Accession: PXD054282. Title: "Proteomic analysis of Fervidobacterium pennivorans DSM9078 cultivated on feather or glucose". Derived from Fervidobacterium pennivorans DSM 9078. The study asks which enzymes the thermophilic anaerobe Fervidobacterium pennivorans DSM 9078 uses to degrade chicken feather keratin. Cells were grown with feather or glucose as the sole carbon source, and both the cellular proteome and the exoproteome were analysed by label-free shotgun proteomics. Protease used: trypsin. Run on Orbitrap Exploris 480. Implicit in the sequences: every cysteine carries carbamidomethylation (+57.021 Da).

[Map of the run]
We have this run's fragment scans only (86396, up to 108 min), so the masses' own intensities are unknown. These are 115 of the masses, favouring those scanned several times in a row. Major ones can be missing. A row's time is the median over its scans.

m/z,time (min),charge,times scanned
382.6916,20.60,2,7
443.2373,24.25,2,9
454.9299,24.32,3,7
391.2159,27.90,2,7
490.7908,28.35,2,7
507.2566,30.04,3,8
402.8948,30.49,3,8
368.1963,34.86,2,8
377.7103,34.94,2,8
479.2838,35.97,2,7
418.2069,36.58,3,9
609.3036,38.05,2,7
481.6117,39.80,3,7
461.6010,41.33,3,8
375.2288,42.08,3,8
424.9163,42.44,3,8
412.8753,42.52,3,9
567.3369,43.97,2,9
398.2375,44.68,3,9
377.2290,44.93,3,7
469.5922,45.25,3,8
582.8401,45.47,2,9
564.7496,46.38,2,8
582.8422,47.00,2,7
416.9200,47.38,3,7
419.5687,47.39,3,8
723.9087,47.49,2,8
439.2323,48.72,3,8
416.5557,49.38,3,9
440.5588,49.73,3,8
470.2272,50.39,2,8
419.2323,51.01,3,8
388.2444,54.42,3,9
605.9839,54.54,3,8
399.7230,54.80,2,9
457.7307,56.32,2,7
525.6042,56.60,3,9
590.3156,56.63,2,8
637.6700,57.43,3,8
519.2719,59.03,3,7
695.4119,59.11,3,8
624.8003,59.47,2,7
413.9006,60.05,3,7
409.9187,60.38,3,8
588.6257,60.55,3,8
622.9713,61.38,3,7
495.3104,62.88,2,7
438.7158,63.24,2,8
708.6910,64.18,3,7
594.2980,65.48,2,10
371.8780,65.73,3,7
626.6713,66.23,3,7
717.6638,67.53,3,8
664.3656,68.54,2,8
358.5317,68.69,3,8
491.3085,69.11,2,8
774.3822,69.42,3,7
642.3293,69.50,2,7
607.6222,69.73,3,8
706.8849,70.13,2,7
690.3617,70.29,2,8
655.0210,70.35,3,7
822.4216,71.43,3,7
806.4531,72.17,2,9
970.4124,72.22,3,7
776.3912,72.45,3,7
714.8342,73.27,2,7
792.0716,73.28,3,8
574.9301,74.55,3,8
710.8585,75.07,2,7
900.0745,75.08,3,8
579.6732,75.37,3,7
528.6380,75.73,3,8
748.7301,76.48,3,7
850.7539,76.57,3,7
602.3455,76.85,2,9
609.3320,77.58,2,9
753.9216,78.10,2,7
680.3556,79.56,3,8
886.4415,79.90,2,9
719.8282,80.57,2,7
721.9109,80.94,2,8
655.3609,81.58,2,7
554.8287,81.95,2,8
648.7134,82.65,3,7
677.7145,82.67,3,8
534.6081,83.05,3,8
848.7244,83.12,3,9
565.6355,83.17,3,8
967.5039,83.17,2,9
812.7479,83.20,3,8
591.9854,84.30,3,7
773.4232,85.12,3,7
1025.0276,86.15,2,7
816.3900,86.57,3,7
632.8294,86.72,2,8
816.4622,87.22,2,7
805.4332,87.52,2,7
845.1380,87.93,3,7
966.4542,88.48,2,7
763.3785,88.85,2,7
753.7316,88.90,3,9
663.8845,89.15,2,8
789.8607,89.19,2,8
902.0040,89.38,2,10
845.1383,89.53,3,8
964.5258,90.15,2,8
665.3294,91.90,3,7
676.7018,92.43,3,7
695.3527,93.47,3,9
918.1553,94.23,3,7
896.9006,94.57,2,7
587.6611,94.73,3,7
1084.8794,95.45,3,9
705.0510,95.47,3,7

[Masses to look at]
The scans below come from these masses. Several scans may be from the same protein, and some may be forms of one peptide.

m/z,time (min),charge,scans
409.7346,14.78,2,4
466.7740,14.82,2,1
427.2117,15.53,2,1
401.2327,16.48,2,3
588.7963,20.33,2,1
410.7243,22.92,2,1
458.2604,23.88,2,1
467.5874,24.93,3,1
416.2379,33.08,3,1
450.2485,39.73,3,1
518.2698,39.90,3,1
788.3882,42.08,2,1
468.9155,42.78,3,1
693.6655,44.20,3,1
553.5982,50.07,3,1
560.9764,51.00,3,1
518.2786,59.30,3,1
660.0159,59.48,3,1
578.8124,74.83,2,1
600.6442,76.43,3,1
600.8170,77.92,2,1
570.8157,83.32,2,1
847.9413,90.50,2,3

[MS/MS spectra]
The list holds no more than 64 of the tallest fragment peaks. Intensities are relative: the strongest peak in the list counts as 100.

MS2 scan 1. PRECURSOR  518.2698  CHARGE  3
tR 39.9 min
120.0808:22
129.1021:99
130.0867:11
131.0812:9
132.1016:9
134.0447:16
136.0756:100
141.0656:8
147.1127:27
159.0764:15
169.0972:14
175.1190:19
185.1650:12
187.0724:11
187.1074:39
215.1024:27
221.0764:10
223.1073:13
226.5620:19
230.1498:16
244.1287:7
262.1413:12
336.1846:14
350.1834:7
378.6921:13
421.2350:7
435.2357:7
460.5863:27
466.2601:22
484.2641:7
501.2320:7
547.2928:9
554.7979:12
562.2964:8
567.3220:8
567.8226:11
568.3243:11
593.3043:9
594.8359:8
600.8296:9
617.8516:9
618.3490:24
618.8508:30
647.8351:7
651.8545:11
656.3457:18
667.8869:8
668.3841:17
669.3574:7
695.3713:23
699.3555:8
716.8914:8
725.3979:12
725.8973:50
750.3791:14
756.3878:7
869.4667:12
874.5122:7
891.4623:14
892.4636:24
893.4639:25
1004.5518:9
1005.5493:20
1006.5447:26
Likeliest peptide: YSNLNSRLETLDK
Confidence: very high, 99%
From: S-layer protein (Ferpe_0956, H9UC23)
Ion assignments:
129.1021: y1-H2O
130.0867: y1-NH3
136.0756: Y immonium
147.1127: y1
223.1073: a2
244.1287: y2-H2O
262.1413: y2
594.8359: y10++
651.8545: y11++
695.3713: y12++
874.5122: y7

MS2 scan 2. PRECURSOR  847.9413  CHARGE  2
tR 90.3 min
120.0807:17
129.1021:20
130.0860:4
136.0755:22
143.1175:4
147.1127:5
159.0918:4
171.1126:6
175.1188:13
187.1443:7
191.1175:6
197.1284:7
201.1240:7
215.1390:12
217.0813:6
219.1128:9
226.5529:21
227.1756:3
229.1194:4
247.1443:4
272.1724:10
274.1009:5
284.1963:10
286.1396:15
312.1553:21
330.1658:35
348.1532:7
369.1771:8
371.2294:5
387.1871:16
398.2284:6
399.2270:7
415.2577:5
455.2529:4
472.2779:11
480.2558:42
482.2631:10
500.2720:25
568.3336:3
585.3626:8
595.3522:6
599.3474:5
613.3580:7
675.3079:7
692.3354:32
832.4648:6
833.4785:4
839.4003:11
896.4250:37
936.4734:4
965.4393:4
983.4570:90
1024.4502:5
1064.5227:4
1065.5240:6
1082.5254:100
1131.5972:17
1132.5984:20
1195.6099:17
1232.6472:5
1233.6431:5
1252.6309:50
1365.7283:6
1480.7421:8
Likeliest peptide: LTDLGIVSGFPDGTFR
Confidence: very high, 99%
From: S-layer protein (Ferpe_0956, H9UC23)
Ion assignments:
120.0807: F immonium
143.1175: internal LG-CO
171.1126: internal LG
175.1188: y1
187.1443: a2
197.1284: b2-H2O
201.1240: internal DL-CO
215.1390: b2
217.0813: internal TD
229.1194: internal DL
274.1009: internal DGT
284.1963: internal LGI
286.1396: internal DLG
312.1553: b3-H2O
330.1658: b3
387.1871: internal TDLG
472.2779: a5
480.2558: y4
482.2631: b5-H2O
500.2720: b5
585.3626: a6
613.3580: b6
675.3079: y6-NH3
692.3354: y6
839.4003: y7
896.4250: y8
965.4393: y9-H2O
983.4570: y9
1064.5227: y10-H2O
1082.5254: y10
1195.6099: y11
1252.6309: y12
1480.7421: y14

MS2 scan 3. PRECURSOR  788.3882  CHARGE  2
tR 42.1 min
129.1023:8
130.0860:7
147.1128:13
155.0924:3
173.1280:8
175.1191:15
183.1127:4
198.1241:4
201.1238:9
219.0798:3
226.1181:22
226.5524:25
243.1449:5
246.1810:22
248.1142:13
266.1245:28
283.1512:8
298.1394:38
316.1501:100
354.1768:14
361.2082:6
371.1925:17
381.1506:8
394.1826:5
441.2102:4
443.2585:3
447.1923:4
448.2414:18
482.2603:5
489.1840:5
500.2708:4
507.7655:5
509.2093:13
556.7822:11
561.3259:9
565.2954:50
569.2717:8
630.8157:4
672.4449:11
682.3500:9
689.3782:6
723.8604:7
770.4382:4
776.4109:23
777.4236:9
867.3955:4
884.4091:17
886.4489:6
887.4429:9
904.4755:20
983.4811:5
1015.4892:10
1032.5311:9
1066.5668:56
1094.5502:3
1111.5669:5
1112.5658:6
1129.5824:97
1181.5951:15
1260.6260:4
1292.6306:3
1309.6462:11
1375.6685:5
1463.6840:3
Likeliest peptide: LSDMPQQSQISDVK
Confidence: very high, 99%
From: S-layer protein (Ferpe_0956, H9UC23)
Ion assignments:
129.1023: y1-H2O
130.0860: y1-NH3
147.1128: y1
173.1280: a2
183.1127: b2-H2O
198.1241: internal PQ-CO
201.1238: b2
226.1181: internal PQ
246.1810: y2
298.1394: b3-H2O
316.1501: b3
354.1768: internal PQQ
361.2082: y3
441.2102: internal PQQS
447.1923: b4
448.2414: y4
507.7655: y9-H2O++
556.7822: y10-NH3++
561.3259: y5
565.2954: y10++
569.2717: internal PQQSQ
630.8157: y11++
682.3500: internal PQQSQI
689.3782: y6
776.4109: y7
887.4429: y8-NH3
904.4755: y8
1032.5311: y9
1111.5669: y10-H2O
1112.5658: y10-NH3
1129.5824: y10
1260.6260: y11
1375.6685: y12

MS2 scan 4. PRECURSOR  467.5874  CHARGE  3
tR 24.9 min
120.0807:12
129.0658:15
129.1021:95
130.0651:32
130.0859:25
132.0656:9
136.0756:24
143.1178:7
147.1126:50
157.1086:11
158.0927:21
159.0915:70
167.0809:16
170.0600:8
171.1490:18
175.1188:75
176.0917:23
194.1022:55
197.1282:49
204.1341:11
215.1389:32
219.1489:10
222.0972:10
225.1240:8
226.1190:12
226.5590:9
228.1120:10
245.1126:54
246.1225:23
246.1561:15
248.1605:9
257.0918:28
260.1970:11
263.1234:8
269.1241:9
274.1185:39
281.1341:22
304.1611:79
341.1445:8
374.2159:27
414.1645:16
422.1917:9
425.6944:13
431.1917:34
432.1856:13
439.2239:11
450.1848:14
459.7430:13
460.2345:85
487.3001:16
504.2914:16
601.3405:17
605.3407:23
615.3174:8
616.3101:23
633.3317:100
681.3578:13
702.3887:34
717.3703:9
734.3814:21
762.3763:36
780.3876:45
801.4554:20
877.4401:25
Likeliest peptide: EIDNKVTNIQAR
Confidence: very high, 99%
From: S-layer protein (Ferpe_0956, H9UC23)
Ion assignments:
157.1086: y1-H2O
158.0927: y1-NH3
175.1188: y1
215.1389: a2
225.1240: b2-H2O
246.1561: y2
374.2159: y3
487.3001: y4
601.3405: y5
681.3578: b6-H2O
702.3887: y6
801.4554: y7

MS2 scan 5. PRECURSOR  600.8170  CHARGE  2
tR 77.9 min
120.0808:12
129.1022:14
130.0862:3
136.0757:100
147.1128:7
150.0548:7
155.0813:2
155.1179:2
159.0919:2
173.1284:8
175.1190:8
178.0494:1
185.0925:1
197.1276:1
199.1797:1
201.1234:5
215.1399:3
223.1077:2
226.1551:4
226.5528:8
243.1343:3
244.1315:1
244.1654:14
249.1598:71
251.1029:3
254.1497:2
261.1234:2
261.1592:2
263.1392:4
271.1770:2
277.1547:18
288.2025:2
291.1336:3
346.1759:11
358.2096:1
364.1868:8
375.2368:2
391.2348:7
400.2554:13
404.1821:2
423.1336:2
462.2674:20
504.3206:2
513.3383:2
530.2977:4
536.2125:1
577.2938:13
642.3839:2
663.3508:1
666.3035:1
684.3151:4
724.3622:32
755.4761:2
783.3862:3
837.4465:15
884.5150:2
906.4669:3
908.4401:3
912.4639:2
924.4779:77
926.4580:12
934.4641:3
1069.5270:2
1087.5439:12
Likeliest peptide: LYSLFDSSLR
Confidence: very high, 99%
From: S-layer protein (Ferpe_0956, H9UC23)
Ion assignments:
120.0808: F immonium
136.0757: Y immonium
173.1284: internal SL-CO
175.1190: y1
201.1234: internal SL
223.1077: internal YS-CO
249.1598: a2
251.1029: internal YS
261.1592: internal LF
271.1770: y2-NH3
277.1547: b2
288.2025: y2
346.1759: b3-H2O
358.2096: y3-NH3
364.1868: b3
375.2368: y3
462.2674: y4
577.2938: y5
724.3622: y6
837.4465: y7
906.4669: y8-H2O
924.4779: y8
1069.5270: y9-H2O
1087.5439: y9

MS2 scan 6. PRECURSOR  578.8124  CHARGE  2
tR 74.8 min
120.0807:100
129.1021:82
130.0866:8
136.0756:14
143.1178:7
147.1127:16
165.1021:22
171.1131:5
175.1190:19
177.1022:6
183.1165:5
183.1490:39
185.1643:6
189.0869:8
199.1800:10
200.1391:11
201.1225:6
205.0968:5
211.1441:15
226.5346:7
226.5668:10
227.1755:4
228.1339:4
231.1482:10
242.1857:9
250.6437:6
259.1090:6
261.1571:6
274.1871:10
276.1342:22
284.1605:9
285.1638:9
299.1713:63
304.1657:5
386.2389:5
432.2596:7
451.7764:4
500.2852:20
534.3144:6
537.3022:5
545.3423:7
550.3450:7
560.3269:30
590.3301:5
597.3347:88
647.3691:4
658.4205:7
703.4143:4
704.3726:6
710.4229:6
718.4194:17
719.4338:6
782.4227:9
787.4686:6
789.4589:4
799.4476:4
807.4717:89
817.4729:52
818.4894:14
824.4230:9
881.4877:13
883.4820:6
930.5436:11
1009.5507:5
Likeliest peptide: FQVAM(ox)LLYR
Confidence: very high, 98%
From: S-layer protein (Ferpe_0956, H9UC23)
Ion assignments:
120.0807: F immonium
136.0756: Y immonium
175.1190: y1
259.1090: b2-NH3
276.1342: b2
718.4194: y6-CH4SO
782.4227: y6
881.4877: y7
1009.5507: y8
Likely co-fragmented peptide: TGKVGFIGGIPIPPVER, charge 3, m/z 579.67; its peaks: b4 386.2389, y4 500.2852, b6 590.3301, y5 597.3347, b7 703.4143, y6 710.4229, y7 807.4717, b10 930.5436

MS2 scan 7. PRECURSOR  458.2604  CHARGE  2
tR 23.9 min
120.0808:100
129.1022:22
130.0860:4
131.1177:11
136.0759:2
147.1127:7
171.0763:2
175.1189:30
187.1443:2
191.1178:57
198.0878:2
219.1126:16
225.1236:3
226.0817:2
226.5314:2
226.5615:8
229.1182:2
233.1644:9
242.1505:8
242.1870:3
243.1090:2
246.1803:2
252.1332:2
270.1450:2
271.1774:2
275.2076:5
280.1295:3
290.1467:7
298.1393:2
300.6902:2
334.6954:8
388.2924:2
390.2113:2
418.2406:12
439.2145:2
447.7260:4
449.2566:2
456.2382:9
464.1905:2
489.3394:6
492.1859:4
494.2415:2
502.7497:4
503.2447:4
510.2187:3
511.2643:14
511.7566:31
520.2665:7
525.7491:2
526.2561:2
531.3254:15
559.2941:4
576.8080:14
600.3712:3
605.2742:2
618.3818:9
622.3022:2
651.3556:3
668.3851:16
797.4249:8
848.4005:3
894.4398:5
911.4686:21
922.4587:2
Likeliest peptide: (pyro)-QSVETLKK
Confidence: high, 90%
From: S-layer protein (Ferpe_0956, H9UC23)
Ion assignments:
129.1022: y1-H2O
130.0860: y1-NH3
147.1127: y1
171.0763: a2
270.1450: a3
275.2076: y2
280.1295: b3-H2O
298.1393: b3
300.6902: y5-H2O++
388.2924: y3
449.2566: p-H2O++
489.3394: y4
510.2187: b5-H2O
600.3712: y5-H2O
618.3818: y5
Likely co-fragmented peptide: AFLQNEHLKDR, charge 3, m/z 457.58; its peaks: y1 175.1189, b2 219.1126, y2 290.1467, y3 418.2406, y4 531.3254, y5 668.3851, y6 797.4249, y7 911.4686

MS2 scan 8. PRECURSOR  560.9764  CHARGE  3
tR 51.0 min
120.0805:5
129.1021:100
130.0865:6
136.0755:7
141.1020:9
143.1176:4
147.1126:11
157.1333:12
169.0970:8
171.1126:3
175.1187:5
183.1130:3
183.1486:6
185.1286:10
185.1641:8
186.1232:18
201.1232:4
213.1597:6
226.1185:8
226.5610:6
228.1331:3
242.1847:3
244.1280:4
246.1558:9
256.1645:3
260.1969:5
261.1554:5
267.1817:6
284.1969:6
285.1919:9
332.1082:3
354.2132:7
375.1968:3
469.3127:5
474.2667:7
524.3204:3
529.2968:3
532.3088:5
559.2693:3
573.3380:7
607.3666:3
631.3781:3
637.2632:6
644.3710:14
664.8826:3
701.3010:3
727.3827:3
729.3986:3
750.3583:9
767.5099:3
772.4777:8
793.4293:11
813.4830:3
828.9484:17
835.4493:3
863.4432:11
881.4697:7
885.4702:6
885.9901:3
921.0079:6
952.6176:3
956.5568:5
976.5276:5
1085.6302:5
Likeliest peptide: KVSEDLKSYVSALNK
Confidence: high, 90%
From: S-layer protein (Ferpe_0956, H9UC23)
Ion assignments:
129.1021: y1-H2O
130.0865: y1-NH3
136.0755: Y immonium
147.1126: y1
244.1280: y2-NH3
261.1554: y2
532.3088: y5
559.2693: b5
631.3781: y6
727.3827: y13++
881.4697: y8

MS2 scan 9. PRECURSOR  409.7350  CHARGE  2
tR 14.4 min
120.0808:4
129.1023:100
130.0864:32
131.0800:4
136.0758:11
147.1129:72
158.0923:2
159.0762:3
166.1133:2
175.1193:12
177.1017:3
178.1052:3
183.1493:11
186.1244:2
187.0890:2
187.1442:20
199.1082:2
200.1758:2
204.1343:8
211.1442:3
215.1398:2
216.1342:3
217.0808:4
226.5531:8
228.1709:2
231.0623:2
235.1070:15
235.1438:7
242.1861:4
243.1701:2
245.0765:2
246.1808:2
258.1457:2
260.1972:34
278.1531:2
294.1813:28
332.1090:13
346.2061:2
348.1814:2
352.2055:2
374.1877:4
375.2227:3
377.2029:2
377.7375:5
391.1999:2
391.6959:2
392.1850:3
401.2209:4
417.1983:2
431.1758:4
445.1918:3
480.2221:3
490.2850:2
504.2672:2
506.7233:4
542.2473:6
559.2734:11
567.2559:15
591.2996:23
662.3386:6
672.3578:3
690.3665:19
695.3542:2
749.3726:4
Likeliest peptide: KVSEDLK
Confidence: very high, 99%
From: S-layer protein (Ferpe_0956, H9UC23)
Ion assignments:
129.1023: y1-H2O
130.0864: y1-NH3
147.1129: y1
200.1758: a2
211.1442: b2-NH3
228.1709: b2
242.1861: y2-H2O
243.1701: y2-NH3
260.1972: y2
332.1090: internal SED
375.2227: y3
401.2209: p-NH3++
431.1758: internal VSED
445.1918: internal SEDL
504.2672: y4
542.2473: b5-NH3
559.2734: b5
591.2996: y5
672.3578: b6
690.3665: y6

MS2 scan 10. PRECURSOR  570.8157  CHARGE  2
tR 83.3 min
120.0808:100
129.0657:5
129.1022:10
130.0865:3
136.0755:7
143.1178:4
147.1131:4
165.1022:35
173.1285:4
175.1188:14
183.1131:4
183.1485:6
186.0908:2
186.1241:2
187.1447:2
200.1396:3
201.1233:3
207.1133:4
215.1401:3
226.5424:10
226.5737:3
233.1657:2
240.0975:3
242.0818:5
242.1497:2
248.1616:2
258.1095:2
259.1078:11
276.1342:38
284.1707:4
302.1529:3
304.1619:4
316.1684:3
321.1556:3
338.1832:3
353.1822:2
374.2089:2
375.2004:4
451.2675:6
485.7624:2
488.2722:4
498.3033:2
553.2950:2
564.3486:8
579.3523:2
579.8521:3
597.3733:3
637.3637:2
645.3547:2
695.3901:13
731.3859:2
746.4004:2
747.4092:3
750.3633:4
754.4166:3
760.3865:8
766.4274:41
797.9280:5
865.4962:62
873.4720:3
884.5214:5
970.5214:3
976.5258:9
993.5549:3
Compared with scan 6, this peptide measures about 15.99 Da lighter. The peaks in common include that scan's b2 and y1. Shifted by that mass: scan 6's y6 to 766.4274, y7 to 865.4962, y8 to 993.5549.
Likeliest peptide: FQVAMLLYR
Confidence: very high, 99%
From: S-layer protein (Ferpe_0956, H9UC23)
Ion assignments:
120.0808: F immonium
136.0755: Y immonium
175.1188: y1
259.1078: b2-NH3
276.1342: b2
302.1529: internal VAM
316.1684: internal AML
321.1556: y2-NH3
338.1832: y2
375.2004: b3
451.2675: y3
564.3486: y4
695.3901: y5
766.4274: y6
865.4962: y7
976.5258: y8-NH3
993.5549: y8

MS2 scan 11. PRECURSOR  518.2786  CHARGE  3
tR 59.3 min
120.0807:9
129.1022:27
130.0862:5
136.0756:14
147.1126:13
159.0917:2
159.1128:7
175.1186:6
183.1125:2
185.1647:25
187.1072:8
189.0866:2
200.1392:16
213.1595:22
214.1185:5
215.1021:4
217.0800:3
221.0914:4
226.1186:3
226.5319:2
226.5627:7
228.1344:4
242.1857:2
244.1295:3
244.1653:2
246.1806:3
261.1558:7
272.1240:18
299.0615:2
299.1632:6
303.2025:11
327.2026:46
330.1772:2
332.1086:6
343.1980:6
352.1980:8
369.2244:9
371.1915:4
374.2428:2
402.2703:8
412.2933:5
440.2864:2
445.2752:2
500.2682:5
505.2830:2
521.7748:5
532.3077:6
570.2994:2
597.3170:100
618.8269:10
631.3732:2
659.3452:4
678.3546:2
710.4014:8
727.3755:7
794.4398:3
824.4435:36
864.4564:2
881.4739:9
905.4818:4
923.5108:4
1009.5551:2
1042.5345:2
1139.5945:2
Relative to scan 8, this peptide measures about 128.09 Da lighter. Shared peaks include scan 8's y1, y2, y5, y6, y8 and y13++.
Likeliest peptide: VSEDLKSYVSALNK
Confidence: very high, 99%
From: S-layer protein (Ferpe_0956, H9UC23)
Ion assignments:
129.1022: y1-H2O
130.0862: y1-NH3
136.0756: Y immonium
147.1126: y1
159.1128: a2
187.1072: b2
244.1295: y2-NH3
261.1558: y2
371.1915: b7-H2O++
374.2428: y3
445.2752: y4
505.2830: y9++
532.3077: y5
631.3732: y6
727.3755: y13++
794.4398: y7
864.4564: y8-NH3
881.4739: y8
1009.5551: y9
Likely co-fragmented peptide: IVNIPMPPR, charge 2, m/z 518.80; its peaks: y1 175.1186, b2 213.1595, b3 327.2026, y3 369.2244, b4 440.2864, y5 597.3170, y6 710.4014, y7 824.4435, y8 923.5108

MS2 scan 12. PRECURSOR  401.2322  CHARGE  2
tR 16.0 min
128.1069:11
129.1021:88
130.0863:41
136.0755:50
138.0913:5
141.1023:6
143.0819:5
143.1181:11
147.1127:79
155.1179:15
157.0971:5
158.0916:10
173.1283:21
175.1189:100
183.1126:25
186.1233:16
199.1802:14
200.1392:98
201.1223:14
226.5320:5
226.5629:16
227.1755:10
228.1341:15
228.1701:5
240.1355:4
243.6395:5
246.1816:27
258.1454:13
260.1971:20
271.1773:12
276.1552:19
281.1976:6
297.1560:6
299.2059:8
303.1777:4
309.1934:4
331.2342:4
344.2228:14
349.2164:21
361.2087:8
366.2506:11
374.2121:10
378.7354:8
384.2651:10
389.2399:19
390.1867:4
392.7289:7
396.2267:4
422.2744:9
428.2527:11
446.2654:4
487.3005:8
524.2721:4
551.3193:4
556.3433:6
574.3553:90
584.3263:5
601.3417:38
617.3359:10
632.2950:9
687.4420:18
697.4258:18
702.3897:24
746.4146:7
Against scan 4, this peptide measures about 599.29 Da lighter. Recurring here: that scan's y1, y3, y4, y5 and y6.
Likeliest peptide: VTNIQAR
Confidence: moderate, 75%
From: S-layer protein (Ferpe_0956, H9UC23), if the peptide is right
Ion assignments:
158.0916: y1-NH3
173.1283: a2
175.1189: y1
183.1126: b2-H2O
201.1223: b2
297.1560: b3-H2O
374.2121: y3
428.2527: b4
487.3005: y4
584.3263: y5-NH3
601.3417: y5
702.3897: y6

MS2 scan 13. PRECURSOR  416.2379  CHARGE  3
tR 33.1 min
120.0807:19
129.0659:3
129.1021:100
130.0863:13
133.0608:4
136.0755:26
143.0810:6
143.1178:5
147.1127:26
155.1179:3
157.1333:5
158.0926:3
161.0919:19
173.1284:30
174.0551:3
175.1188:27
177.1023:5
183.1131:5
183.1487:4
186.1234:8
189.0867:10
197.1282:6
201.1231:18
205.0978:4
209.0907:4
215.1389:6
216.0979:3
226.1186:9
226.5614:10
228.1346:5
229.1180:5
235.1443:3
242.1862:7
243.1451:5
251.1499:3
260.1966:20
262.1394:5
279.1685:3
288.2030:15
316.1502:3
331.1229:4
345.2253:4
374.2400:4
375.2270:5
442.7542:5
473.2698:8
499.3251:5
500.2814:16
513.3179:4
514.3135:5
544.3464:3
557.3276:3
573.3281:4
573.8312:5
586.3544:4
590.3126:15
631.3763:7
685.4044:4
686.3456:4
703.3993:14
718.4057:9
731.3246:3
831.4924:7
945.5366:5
Likeliest peptide: TSLNKLSQDLK
Confidence: very high, 99%
From: S-layer protein (Ferpe_0956, H9UC23)
Ion assignments:
129.1021: y1-H2O
130.0863: y1-NH3
147.1127: y1
161.0919: a2
189.0867: b2
242.1862: y2-H2O
260.1966: y2
331.1229: internal SQD
375.2270: y3
473.2698: y8++
573.3281: y10++
573.8312: y10++ 13C
590.3126: y5
703.3993: y6
831.4924: y7
945.5366: y8

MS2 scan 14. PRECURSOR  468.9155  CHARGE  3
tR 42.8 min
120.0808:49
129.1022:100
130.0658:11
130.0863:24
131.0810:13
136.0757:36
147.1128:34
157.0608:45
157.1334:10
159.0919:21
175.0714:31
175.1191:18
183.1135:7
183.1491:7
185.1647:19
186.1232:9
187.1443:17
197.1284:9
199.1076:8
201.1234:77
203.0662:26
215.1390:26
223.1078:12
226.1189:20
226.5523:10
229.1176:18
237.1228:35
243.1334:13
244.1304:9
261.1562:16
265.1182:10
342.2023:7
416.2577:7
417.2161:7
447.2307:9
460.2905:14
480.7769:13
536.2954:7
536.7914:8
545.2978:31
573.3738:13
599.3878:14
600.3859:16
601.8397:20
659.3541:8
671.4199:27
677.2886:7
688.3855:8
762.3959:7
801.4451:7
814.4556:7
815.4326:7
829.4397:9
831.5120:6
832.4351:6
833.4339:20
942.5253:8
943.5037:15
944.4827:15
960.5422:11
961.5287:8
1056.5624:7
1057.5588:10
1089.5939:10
Likeliest peptide: SDIEELRTSLNK
Confidence: very high, 99%
From: S-layer protein (Ferpe_0956, H9UC23)
Ion assignments:
129.1022: y1-H2O
130.0863: y1-NH3
131.0810: y2++
147.1128: y1
175.0714: a2
203.0662: b2
244.1304: y2-NH3
261.1562: y2
416.2577: y7++
480.7769: y8++
536.2954: y9-H2O++
536.7914: y9-NH3++
545.2978: y9++
601.8397: y10++
659.3541: y11++
831.5120: y7
942.5253: y8-H2O
960.5422: y8
1089.5939: y9

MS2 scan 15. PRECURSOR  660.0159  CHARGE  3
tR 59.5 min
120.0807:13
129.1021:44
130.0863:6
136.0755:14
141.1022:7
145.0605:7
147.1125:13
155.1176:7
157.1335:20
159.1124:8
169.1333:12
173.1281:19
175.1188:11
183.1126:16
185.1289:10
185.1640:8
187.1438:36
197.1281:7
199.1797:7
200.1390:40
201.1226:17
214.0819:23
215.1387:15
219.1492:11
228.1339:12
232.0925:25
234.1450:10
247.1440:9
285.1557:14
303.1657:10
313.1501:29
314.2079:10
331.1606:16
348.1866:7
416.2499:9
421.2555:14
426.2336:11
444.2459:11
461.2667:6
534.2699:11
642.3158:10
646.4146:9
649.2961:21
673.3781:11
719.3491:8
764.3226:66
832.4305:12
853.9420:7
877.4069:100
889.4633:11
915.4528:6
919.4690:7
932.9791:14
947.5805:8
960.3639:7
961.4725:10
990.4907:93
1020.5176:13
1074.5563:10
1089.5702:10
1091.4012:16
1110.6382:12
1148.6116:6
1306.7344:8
Likeliest peptide: LSATQESLKTSLEELNSK
Confidence: very high, 99%
From: S-layer protein (Ferpe_0956, H9UC23)
Ion assignments:
129.1021: y1-H2O
130.0863: y1-NH3
147.1125: y1
173.1281: a2
183.1126: b2-H2O
201.1226: b2
234.1450: y2
331.1606: y3-NH3
348.1866: y3
444.2459: y4-NH3
461.2667: y4
719.3491: y6
832.4305: y7
853.9420: y15++
889.4633: y16++
919.4690: y8
932.9791: y17++
1020.5176: y9
1148.6116: y10

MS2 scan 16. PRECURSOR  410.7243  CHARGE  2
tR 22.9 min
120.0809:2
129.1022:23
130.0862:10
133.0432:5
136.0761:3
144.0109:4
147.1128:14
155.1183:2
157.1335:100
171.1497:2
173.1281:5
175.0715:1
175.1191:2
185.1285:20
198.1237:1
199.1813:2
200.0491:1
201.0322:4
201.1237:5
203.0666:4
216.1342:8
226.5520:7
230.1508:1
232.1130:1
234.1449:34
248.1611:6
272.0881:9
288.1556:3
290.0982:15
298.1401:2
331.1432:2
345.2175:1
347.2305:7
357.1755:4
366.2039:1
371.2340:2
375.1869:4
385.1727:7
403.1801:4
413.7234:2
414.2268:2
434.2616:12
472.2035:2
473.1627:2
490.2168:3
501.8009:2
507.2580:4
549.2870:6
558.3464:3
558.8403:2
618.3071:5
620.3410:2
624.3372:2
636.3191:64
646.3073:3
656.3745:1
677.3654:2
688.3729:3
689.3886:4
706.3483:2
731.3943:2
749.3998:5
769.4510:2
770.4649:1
Likeliest peptide: ALSDSISK
Confidence: very high, 99%
From: S-layer protein (Ferpe_0956, H9UC23)
Ion assignments:
129.1022: y1-H2O
130.0862: y1-NH3
147.1128: y1
157.1335: a2
173.1281: internal LS-CO
175.0715: internal SD-CO
185.1285: b2
201.1237: internal LS
203.0666: internal SD
216.1342: y2-H2O
234.1449: y2
272.0881: internal SDS-H2O
288.1556: internal SIS
290.0982: internal SDS
347.2305: y3
366.2039: y7-H2O++
403.1801: internal LSDS
434.2616: y4
549.2870: y5
618.3071: y6-H2O
636.3191: y6
731.3943: y7-H2O
749.3998: y7

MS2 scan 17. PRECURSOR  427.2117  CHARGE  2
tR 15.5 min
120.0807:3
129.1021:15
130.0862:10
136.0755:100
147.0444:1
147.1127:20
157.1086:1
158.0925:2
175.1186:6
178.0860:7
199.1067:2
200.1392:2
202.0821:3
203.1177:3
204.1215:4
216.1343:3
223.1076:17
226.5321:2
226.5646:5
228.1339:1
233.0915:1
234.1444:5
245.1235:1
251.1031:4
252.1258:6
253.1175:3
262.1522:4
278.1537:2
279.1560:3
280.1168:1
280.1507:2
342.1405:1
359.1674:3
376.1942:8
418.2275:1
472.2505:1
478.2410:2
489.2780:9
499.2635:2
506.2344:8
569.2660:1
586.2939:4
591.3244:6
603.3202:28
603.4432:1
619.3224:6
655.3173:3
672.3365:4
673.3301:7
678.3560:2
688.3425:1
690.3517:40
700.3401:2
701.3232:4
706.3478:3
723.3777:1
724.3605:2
Likeliest peptide: YSNLNSR
Confidence: very high, 99%
From: S-layer protein (Ferpe_0956, H9UC23)
Ion assignments:
136.0755: Y immonium
157.1086: y1-H2O
158.0925: y1-NH3
175.1186: y1
200.1392: internal NL-CO
202.0821: internal SN
223.1076: a2
228.1339: internal NL
233.0915: b2-H2O
245.1235: y2-NH3
251.1031: b2
262.1522: y2
359.1674: y3-NH3
376.1942: y3
472.2505: y4-NH3
489.2780: y4
586.2939: y5-NH3
603.3202: y5
672.3365: y6-H2O
673.3301: y6-NH3
690.3517: y6

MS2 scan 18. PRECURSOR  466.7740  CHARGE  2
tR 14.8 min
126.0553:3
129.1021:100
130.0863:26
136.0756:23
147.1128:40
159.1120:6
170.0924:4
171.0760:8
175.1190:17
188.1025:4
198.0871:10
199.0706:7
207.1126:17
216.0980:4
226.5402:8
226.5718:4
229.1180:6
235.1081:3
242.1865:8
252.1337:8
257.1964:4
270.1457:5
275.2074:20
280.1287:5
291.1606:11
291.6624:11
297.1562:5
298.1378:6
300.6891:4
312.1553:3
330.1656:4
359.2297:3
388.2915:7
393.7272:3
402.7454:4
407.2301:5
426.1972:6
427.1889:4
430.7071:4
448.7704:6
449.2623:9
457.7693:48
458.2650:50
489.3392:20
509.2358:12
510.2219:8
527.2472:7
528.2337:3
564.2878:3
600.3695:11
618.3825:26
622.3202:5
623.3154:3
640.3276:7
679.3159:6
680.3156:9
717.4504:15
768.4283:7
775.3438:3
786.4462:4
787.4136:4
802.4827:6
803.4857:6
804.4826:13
Against scan 7, the neutral mass is about 17.03 Da heavier. Shared peaks include scan 7's y1, y2, y3, y4 and y5.
Likeliest peptide: QSVETLKK
Confidence: very high, 99%
From: S-layer protein (Ferpe_0956, H9UC23)
Ion assignments:
129.1021: y1-H2O
130.0863: y1-NH3
147.1128: y1
188.1025: a2
198.0871: b2-H2O
199.0706: b2-NH3
216.0980: b2
229.1180: internal VE
242.1865: internal LK
257.1964: y2-H2O
275.2074: y2
297.1562: b3-H2O
298.1378: b3-NH3
300.6891: y5-H2O++
312.1553: internal VET-H2O
330.1656: internal VET
359.2297: y6++
388.2915: y3
402.7454: y7++
426.1972: b4-H2O
457.7693: p-H2O++
458.2650: p-NH3++
489.3392: y4
527.2472: b5-H2O
528.2337: b5-NH3
600.3695: y5-H2O
618.3825: y5
640.3276: b6-H2O
717.4504: y6
768.4283: b7-H2O
804.4826: y7

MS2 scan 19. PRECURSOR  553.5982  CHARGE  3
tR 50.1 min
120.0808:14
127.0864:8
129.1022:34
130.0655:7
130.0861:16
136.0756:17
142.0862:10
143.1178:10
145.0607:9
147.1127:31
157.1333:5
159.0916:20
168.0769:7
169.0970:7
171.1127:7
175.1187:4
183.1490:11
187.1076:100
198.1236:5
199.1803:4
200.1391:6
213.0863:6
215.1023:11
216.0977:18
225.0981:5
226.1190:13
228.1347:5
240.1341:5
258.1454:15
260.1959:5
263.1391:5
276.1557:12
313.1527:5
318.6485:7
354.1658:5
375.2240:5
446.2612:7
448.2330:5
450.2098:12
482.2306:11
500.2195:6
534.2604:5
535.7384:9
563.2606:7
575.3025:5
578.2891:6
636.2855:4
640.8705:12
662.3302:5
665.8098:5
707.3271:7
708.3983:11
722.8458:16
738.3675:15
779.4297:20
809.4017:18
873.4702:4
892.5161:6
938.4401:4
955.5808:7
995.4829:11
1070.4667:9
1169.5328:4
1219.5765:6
Likeliest peptide: DVPQSHWAYEAVEK
Confidence: very high, 99%
From: S-layer protein (Ferpe_0956, H9UC23)
Ion assignments:
129.1022: y1-H2O
130.0655: y2-NH3++
130.0861: y1-NH3
136.0756: Y immonium
143.1178: internal AV-CO
147.1127: y1
159.0916: W immonium
171.1127: internal AV
187.1076: a2
198.1236: internal PQ-CO
215.1023: b2
216.0977: internal QS
225.0981: internal SH
226.1190: internal PQ
258.1454: y2-H2O
276.1557: y2
313.1527: internal PQS
375.2240: y3
446.2612: y4
450.2098: internal PQSH
482.2306: y12+++
575.3025: y5
636.2855: internal PQSHW
665.8098: y11-NH3++
707.3271: internal PQSHWA
722.8458: y12++
738.3675: y6
809.4017: y7
995.4829: y8
1219.5765: y10

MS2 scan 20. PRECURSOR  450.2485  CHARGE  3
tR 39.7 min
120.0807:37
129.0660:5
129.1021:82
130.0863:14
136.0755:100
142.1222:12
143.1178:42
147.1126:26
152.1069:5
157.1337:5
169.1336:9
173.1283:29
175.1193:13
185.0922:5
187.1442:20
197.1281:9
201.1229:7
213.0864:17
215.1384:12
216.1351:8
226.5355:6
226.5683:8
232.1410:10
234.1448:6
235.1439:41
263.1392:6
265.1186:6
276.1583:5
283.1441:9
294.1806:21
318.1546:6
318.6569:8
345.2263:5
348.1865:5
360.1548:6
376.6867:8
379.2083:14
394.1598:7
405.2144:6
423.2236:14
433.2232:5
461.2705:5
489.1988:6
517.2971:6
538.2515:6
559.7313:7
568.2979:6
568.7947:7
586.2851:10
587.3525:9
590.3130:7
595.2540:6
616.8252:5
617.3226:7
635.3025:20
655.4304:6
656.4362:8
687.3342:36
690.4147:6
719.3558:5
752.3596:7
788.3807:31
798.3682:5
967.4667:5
Against scan 15, the neutral mass is about 629.30 Da lighter. The peaks in common include scan 15's y1, y2, y3, y4 and y6.
Likeliest peptide: SLKTSLEELNSK
Confidence: high, 90%
From: S-layer protein (Ferpe_0956, H9UC23)
Ion assignments:
129.1021: y1-H2O
130.0863: y1-NH3
147.1126: y1
173.1283: a2
201.1229: b2
216.1351: y2-H2O
234.1448: y2
348.1865: y3
461.2705: y4
517.2971: b5
590.3130: y5
719.3558: y6

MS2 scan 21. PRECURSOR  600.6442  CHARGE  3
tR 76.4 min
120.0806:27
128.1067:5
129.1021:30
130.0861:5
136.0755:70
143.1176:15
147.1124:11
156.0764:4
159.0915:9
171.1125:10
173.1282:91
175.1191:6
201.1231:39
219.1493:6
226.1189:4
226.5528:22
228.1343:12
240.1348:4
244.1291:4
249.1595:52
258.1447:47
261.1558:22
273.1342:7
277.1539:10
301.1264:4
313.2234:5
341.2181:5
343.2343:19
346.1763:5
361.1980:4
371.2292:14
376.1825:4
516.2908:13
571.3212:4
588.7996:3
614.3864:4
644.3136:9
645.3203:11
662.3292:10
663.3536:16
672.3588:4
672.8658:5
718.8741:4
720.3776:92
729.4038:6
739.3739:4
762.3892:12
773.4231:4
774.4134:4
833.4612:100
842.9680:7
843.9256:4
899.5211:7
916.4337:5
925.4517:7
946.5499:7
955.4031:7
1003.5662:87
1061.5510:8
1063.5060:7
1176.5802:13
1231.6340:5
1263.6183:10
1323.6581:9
Relative to scan 5, the neutral mass is about 599.29 Da heavier. Shared peaks include scan 5's b2. Shifted by that mass: that scan's y1 to 774.4134 (y6 here), y4 to 1061.5510 (y9 here), y5 to 1176.5802 (y10 here), y6 to 1323.6581 (y11 here).
Likeliest peptide: LYSLFDSSLREIDNK
Confidence: very high, 99%
From: S-layer protein (Ferpe_0956, H9UC23)
Ion assignments:
120.0806: F immonium
129.1021: y1-H2O
130.0861: y1-NH3
136.0755: Y immonium
147.1124: y1
244.1291: y2-NH3
249.1595: a2
261.1558: y2
277.1539: b2
346.1763: b3-H2O
376.1825: y3
588.7996: y10++
662.3292: y11++
718.8741: y12++
739.3739: b6
762.3892: y13++
774.4134: y6
843.9256: y14++
1061.5510: y9
1176.5802: y10
1323.6581: y11

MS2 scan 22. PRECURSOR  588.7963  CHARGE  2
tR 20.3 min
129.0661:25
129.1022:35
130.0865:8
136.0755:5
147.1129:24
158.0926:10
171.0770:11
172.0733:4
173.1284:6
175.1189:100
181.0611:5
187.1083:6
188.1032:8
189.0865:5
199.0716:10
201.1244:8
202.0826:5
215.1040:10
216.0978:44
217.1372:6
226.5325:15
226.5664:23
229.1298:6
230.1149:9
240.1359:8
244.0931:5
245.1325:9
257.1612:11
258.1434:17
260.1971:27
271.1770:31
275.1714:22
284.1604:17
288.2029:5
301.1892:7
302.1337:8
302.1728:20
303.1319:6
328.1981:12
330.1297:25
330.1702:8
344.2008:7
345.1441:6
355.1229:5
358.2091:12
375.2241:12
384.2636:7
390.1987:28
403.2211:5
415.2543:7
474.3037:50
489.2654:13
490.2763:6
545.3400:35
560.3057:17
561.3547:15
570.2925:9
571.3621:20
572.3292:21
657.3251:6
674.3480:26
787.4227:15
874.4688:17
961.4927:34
Likeliest peptide: TNSSLNAVDQK
Confidence: very high, 99%
From: S-layer protein (Ferpe_0956, H9UC23)
Ion assignments:
129.1022: y1-H2O
130.0865: y1-NH3
147.1129: y1
188.1032: a2
199.0716: b2-NH3
216.0978: b2
257.1612: y2-H2O
258.1434: y2-NH3
275.1714: y2
303.1319: b3
390.1987: y3
489.2654: y4
560.3057: y5
657.3251: y6-NH3
674.3480: y6
787.4227: y7
874.4688: y8
961.4927: y9

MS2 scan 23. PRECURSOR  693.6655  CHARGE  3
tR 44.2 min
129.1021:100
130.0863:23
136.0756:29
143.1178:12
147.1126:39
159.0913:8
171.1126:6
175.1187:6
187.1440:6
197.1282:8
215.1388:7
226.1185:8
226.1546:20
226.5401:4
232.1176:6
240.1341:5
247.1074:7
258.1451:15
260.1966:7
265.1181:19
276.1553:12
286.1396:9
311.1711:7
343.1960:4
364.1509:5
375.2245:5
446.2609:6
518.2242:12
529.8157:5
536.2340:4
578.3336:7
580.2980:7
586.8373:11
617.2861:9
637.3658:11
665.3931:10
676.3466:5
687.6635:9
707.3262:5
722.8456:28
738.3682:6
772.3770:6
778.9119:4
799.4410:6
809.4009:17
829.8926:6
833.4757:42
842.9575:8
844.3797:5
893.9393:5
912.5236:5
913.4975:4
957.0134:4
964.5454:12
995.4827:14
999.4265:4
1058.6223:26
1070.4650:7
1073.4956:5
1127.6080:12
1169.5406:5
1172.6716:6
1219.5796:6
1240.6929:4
Against scan 19, the neutral mass is about 420.20 Da heavier. Recurring here: scan 19's y2, y3, y4, y6, y7, y8, y10 and y12++.
Likeliest peptide: EYKDVPQSHWAYEAVEK
Confidence: very high, 99%
From: S-layer protein (Ferpe_0956, H9UC23)
Ion assignments:
129.1021: y1-H2O
130.0863: y1-NH3
136.0756: Y immonium
147.1126: y1
159.0913: W immonium
258.1451: y2-H2O
265.1181: a2
276.1553: y2
343.1960: internal KDV
364.1509: internal AYE
375.2245: y3
446.2609: y4
518.2242: b4-H2O
536.2340: b4
617.2861: b5-H2O
687.6635: p-H2O+++
707.3262: internal PQSHWA
722.8456: y12++
738.3682: y6
772.3770: y13++
809.4009: y7
829.8926: y14++
844.3797: b14-NH3++
893.9393: y15++
995.4827: y8
1219.5796: y10

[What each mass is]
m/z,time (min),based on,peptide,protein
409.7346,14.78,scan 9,KVSEDLK,S-layer protein (H9UC23)
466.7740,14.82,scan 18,QSVETLKK,S-layer protein (H9UC23)
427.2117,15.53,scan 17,YSNLNSR,S-layer protein (H9UC23)
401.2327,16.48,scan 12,VTNIQAR (uncertain),"S-layer protein (H9UC23), if the peptide is right"
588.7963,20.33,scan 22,TNSSLNAVDQK,S-layer protein (H9UC23)
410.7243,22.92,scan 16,ALSDSISK,S-layer protein (H9UC23)
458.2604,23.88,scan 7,(pyro)-QSVETLKK,S-layer protein (H9UC23)
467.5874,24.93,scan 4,EIDNKVTNIQAR,S-layer protein (H9UC23)
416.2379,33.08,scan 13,TSLNKLSQDLK,S-layer protein (H9UC23)
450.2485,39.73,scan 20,SLKTSLEELNSK,S-layer protein (H9UC23)
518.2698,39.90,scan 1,YSNLNSRLETLDK,S-layer protein (H9UC23)
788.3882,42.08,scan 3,LSDMPQQSQISDVK,S-layer protein (H9UC23)
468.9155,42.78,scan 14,SDIEELRTSLNK,S-layer protein (H9UC23)
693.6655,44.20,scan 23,EYKDVPQSHWAYEAVEK,S-layer protein (H9UC23)
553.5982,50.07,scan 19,DVPQSHWAYEAVEK,S-layer protein (H9UC23)
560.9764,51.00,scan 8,KVSEDLKSYVSALNK,S-layer protein (H9UC23)
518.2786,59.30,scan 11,VSEDLKSYVSALNK,S-layer protein (H9UC23)
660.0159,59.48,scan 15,LSATQESLKTSLEELNSK,S-layer protein (H9UC23)
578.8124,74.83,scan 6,FQVAM(ox)LLYR,S-layer protein (H9UC23)
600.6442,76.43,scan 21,LYSLFDSSLREIDNK,S-layer protein (H9UC23)
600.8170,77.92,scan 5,LYSLFDSSLR,S-layer protein (H9UC23)
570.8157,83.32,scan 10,FQVAMLLYR,S-layer protein (H9UC23)
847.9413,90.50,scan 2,LTDLGIVSGFPDGTFR,S-layer protein (H9UC23)

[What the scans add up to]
- Scans 1, 2, 3, 4, 5, 6, 7, 8, 9, 10, 11, 13, 14, 15, 16, 17, 18, 19, 20, 21, 22 and 23: 20 peptides of S-layer protein (Ferpe_0956, H9UC23). These scans cover residues 24-56, 64-116, 127-170, 174-204 and 208-215 of its 970 residues. Scan 12 may belong here too.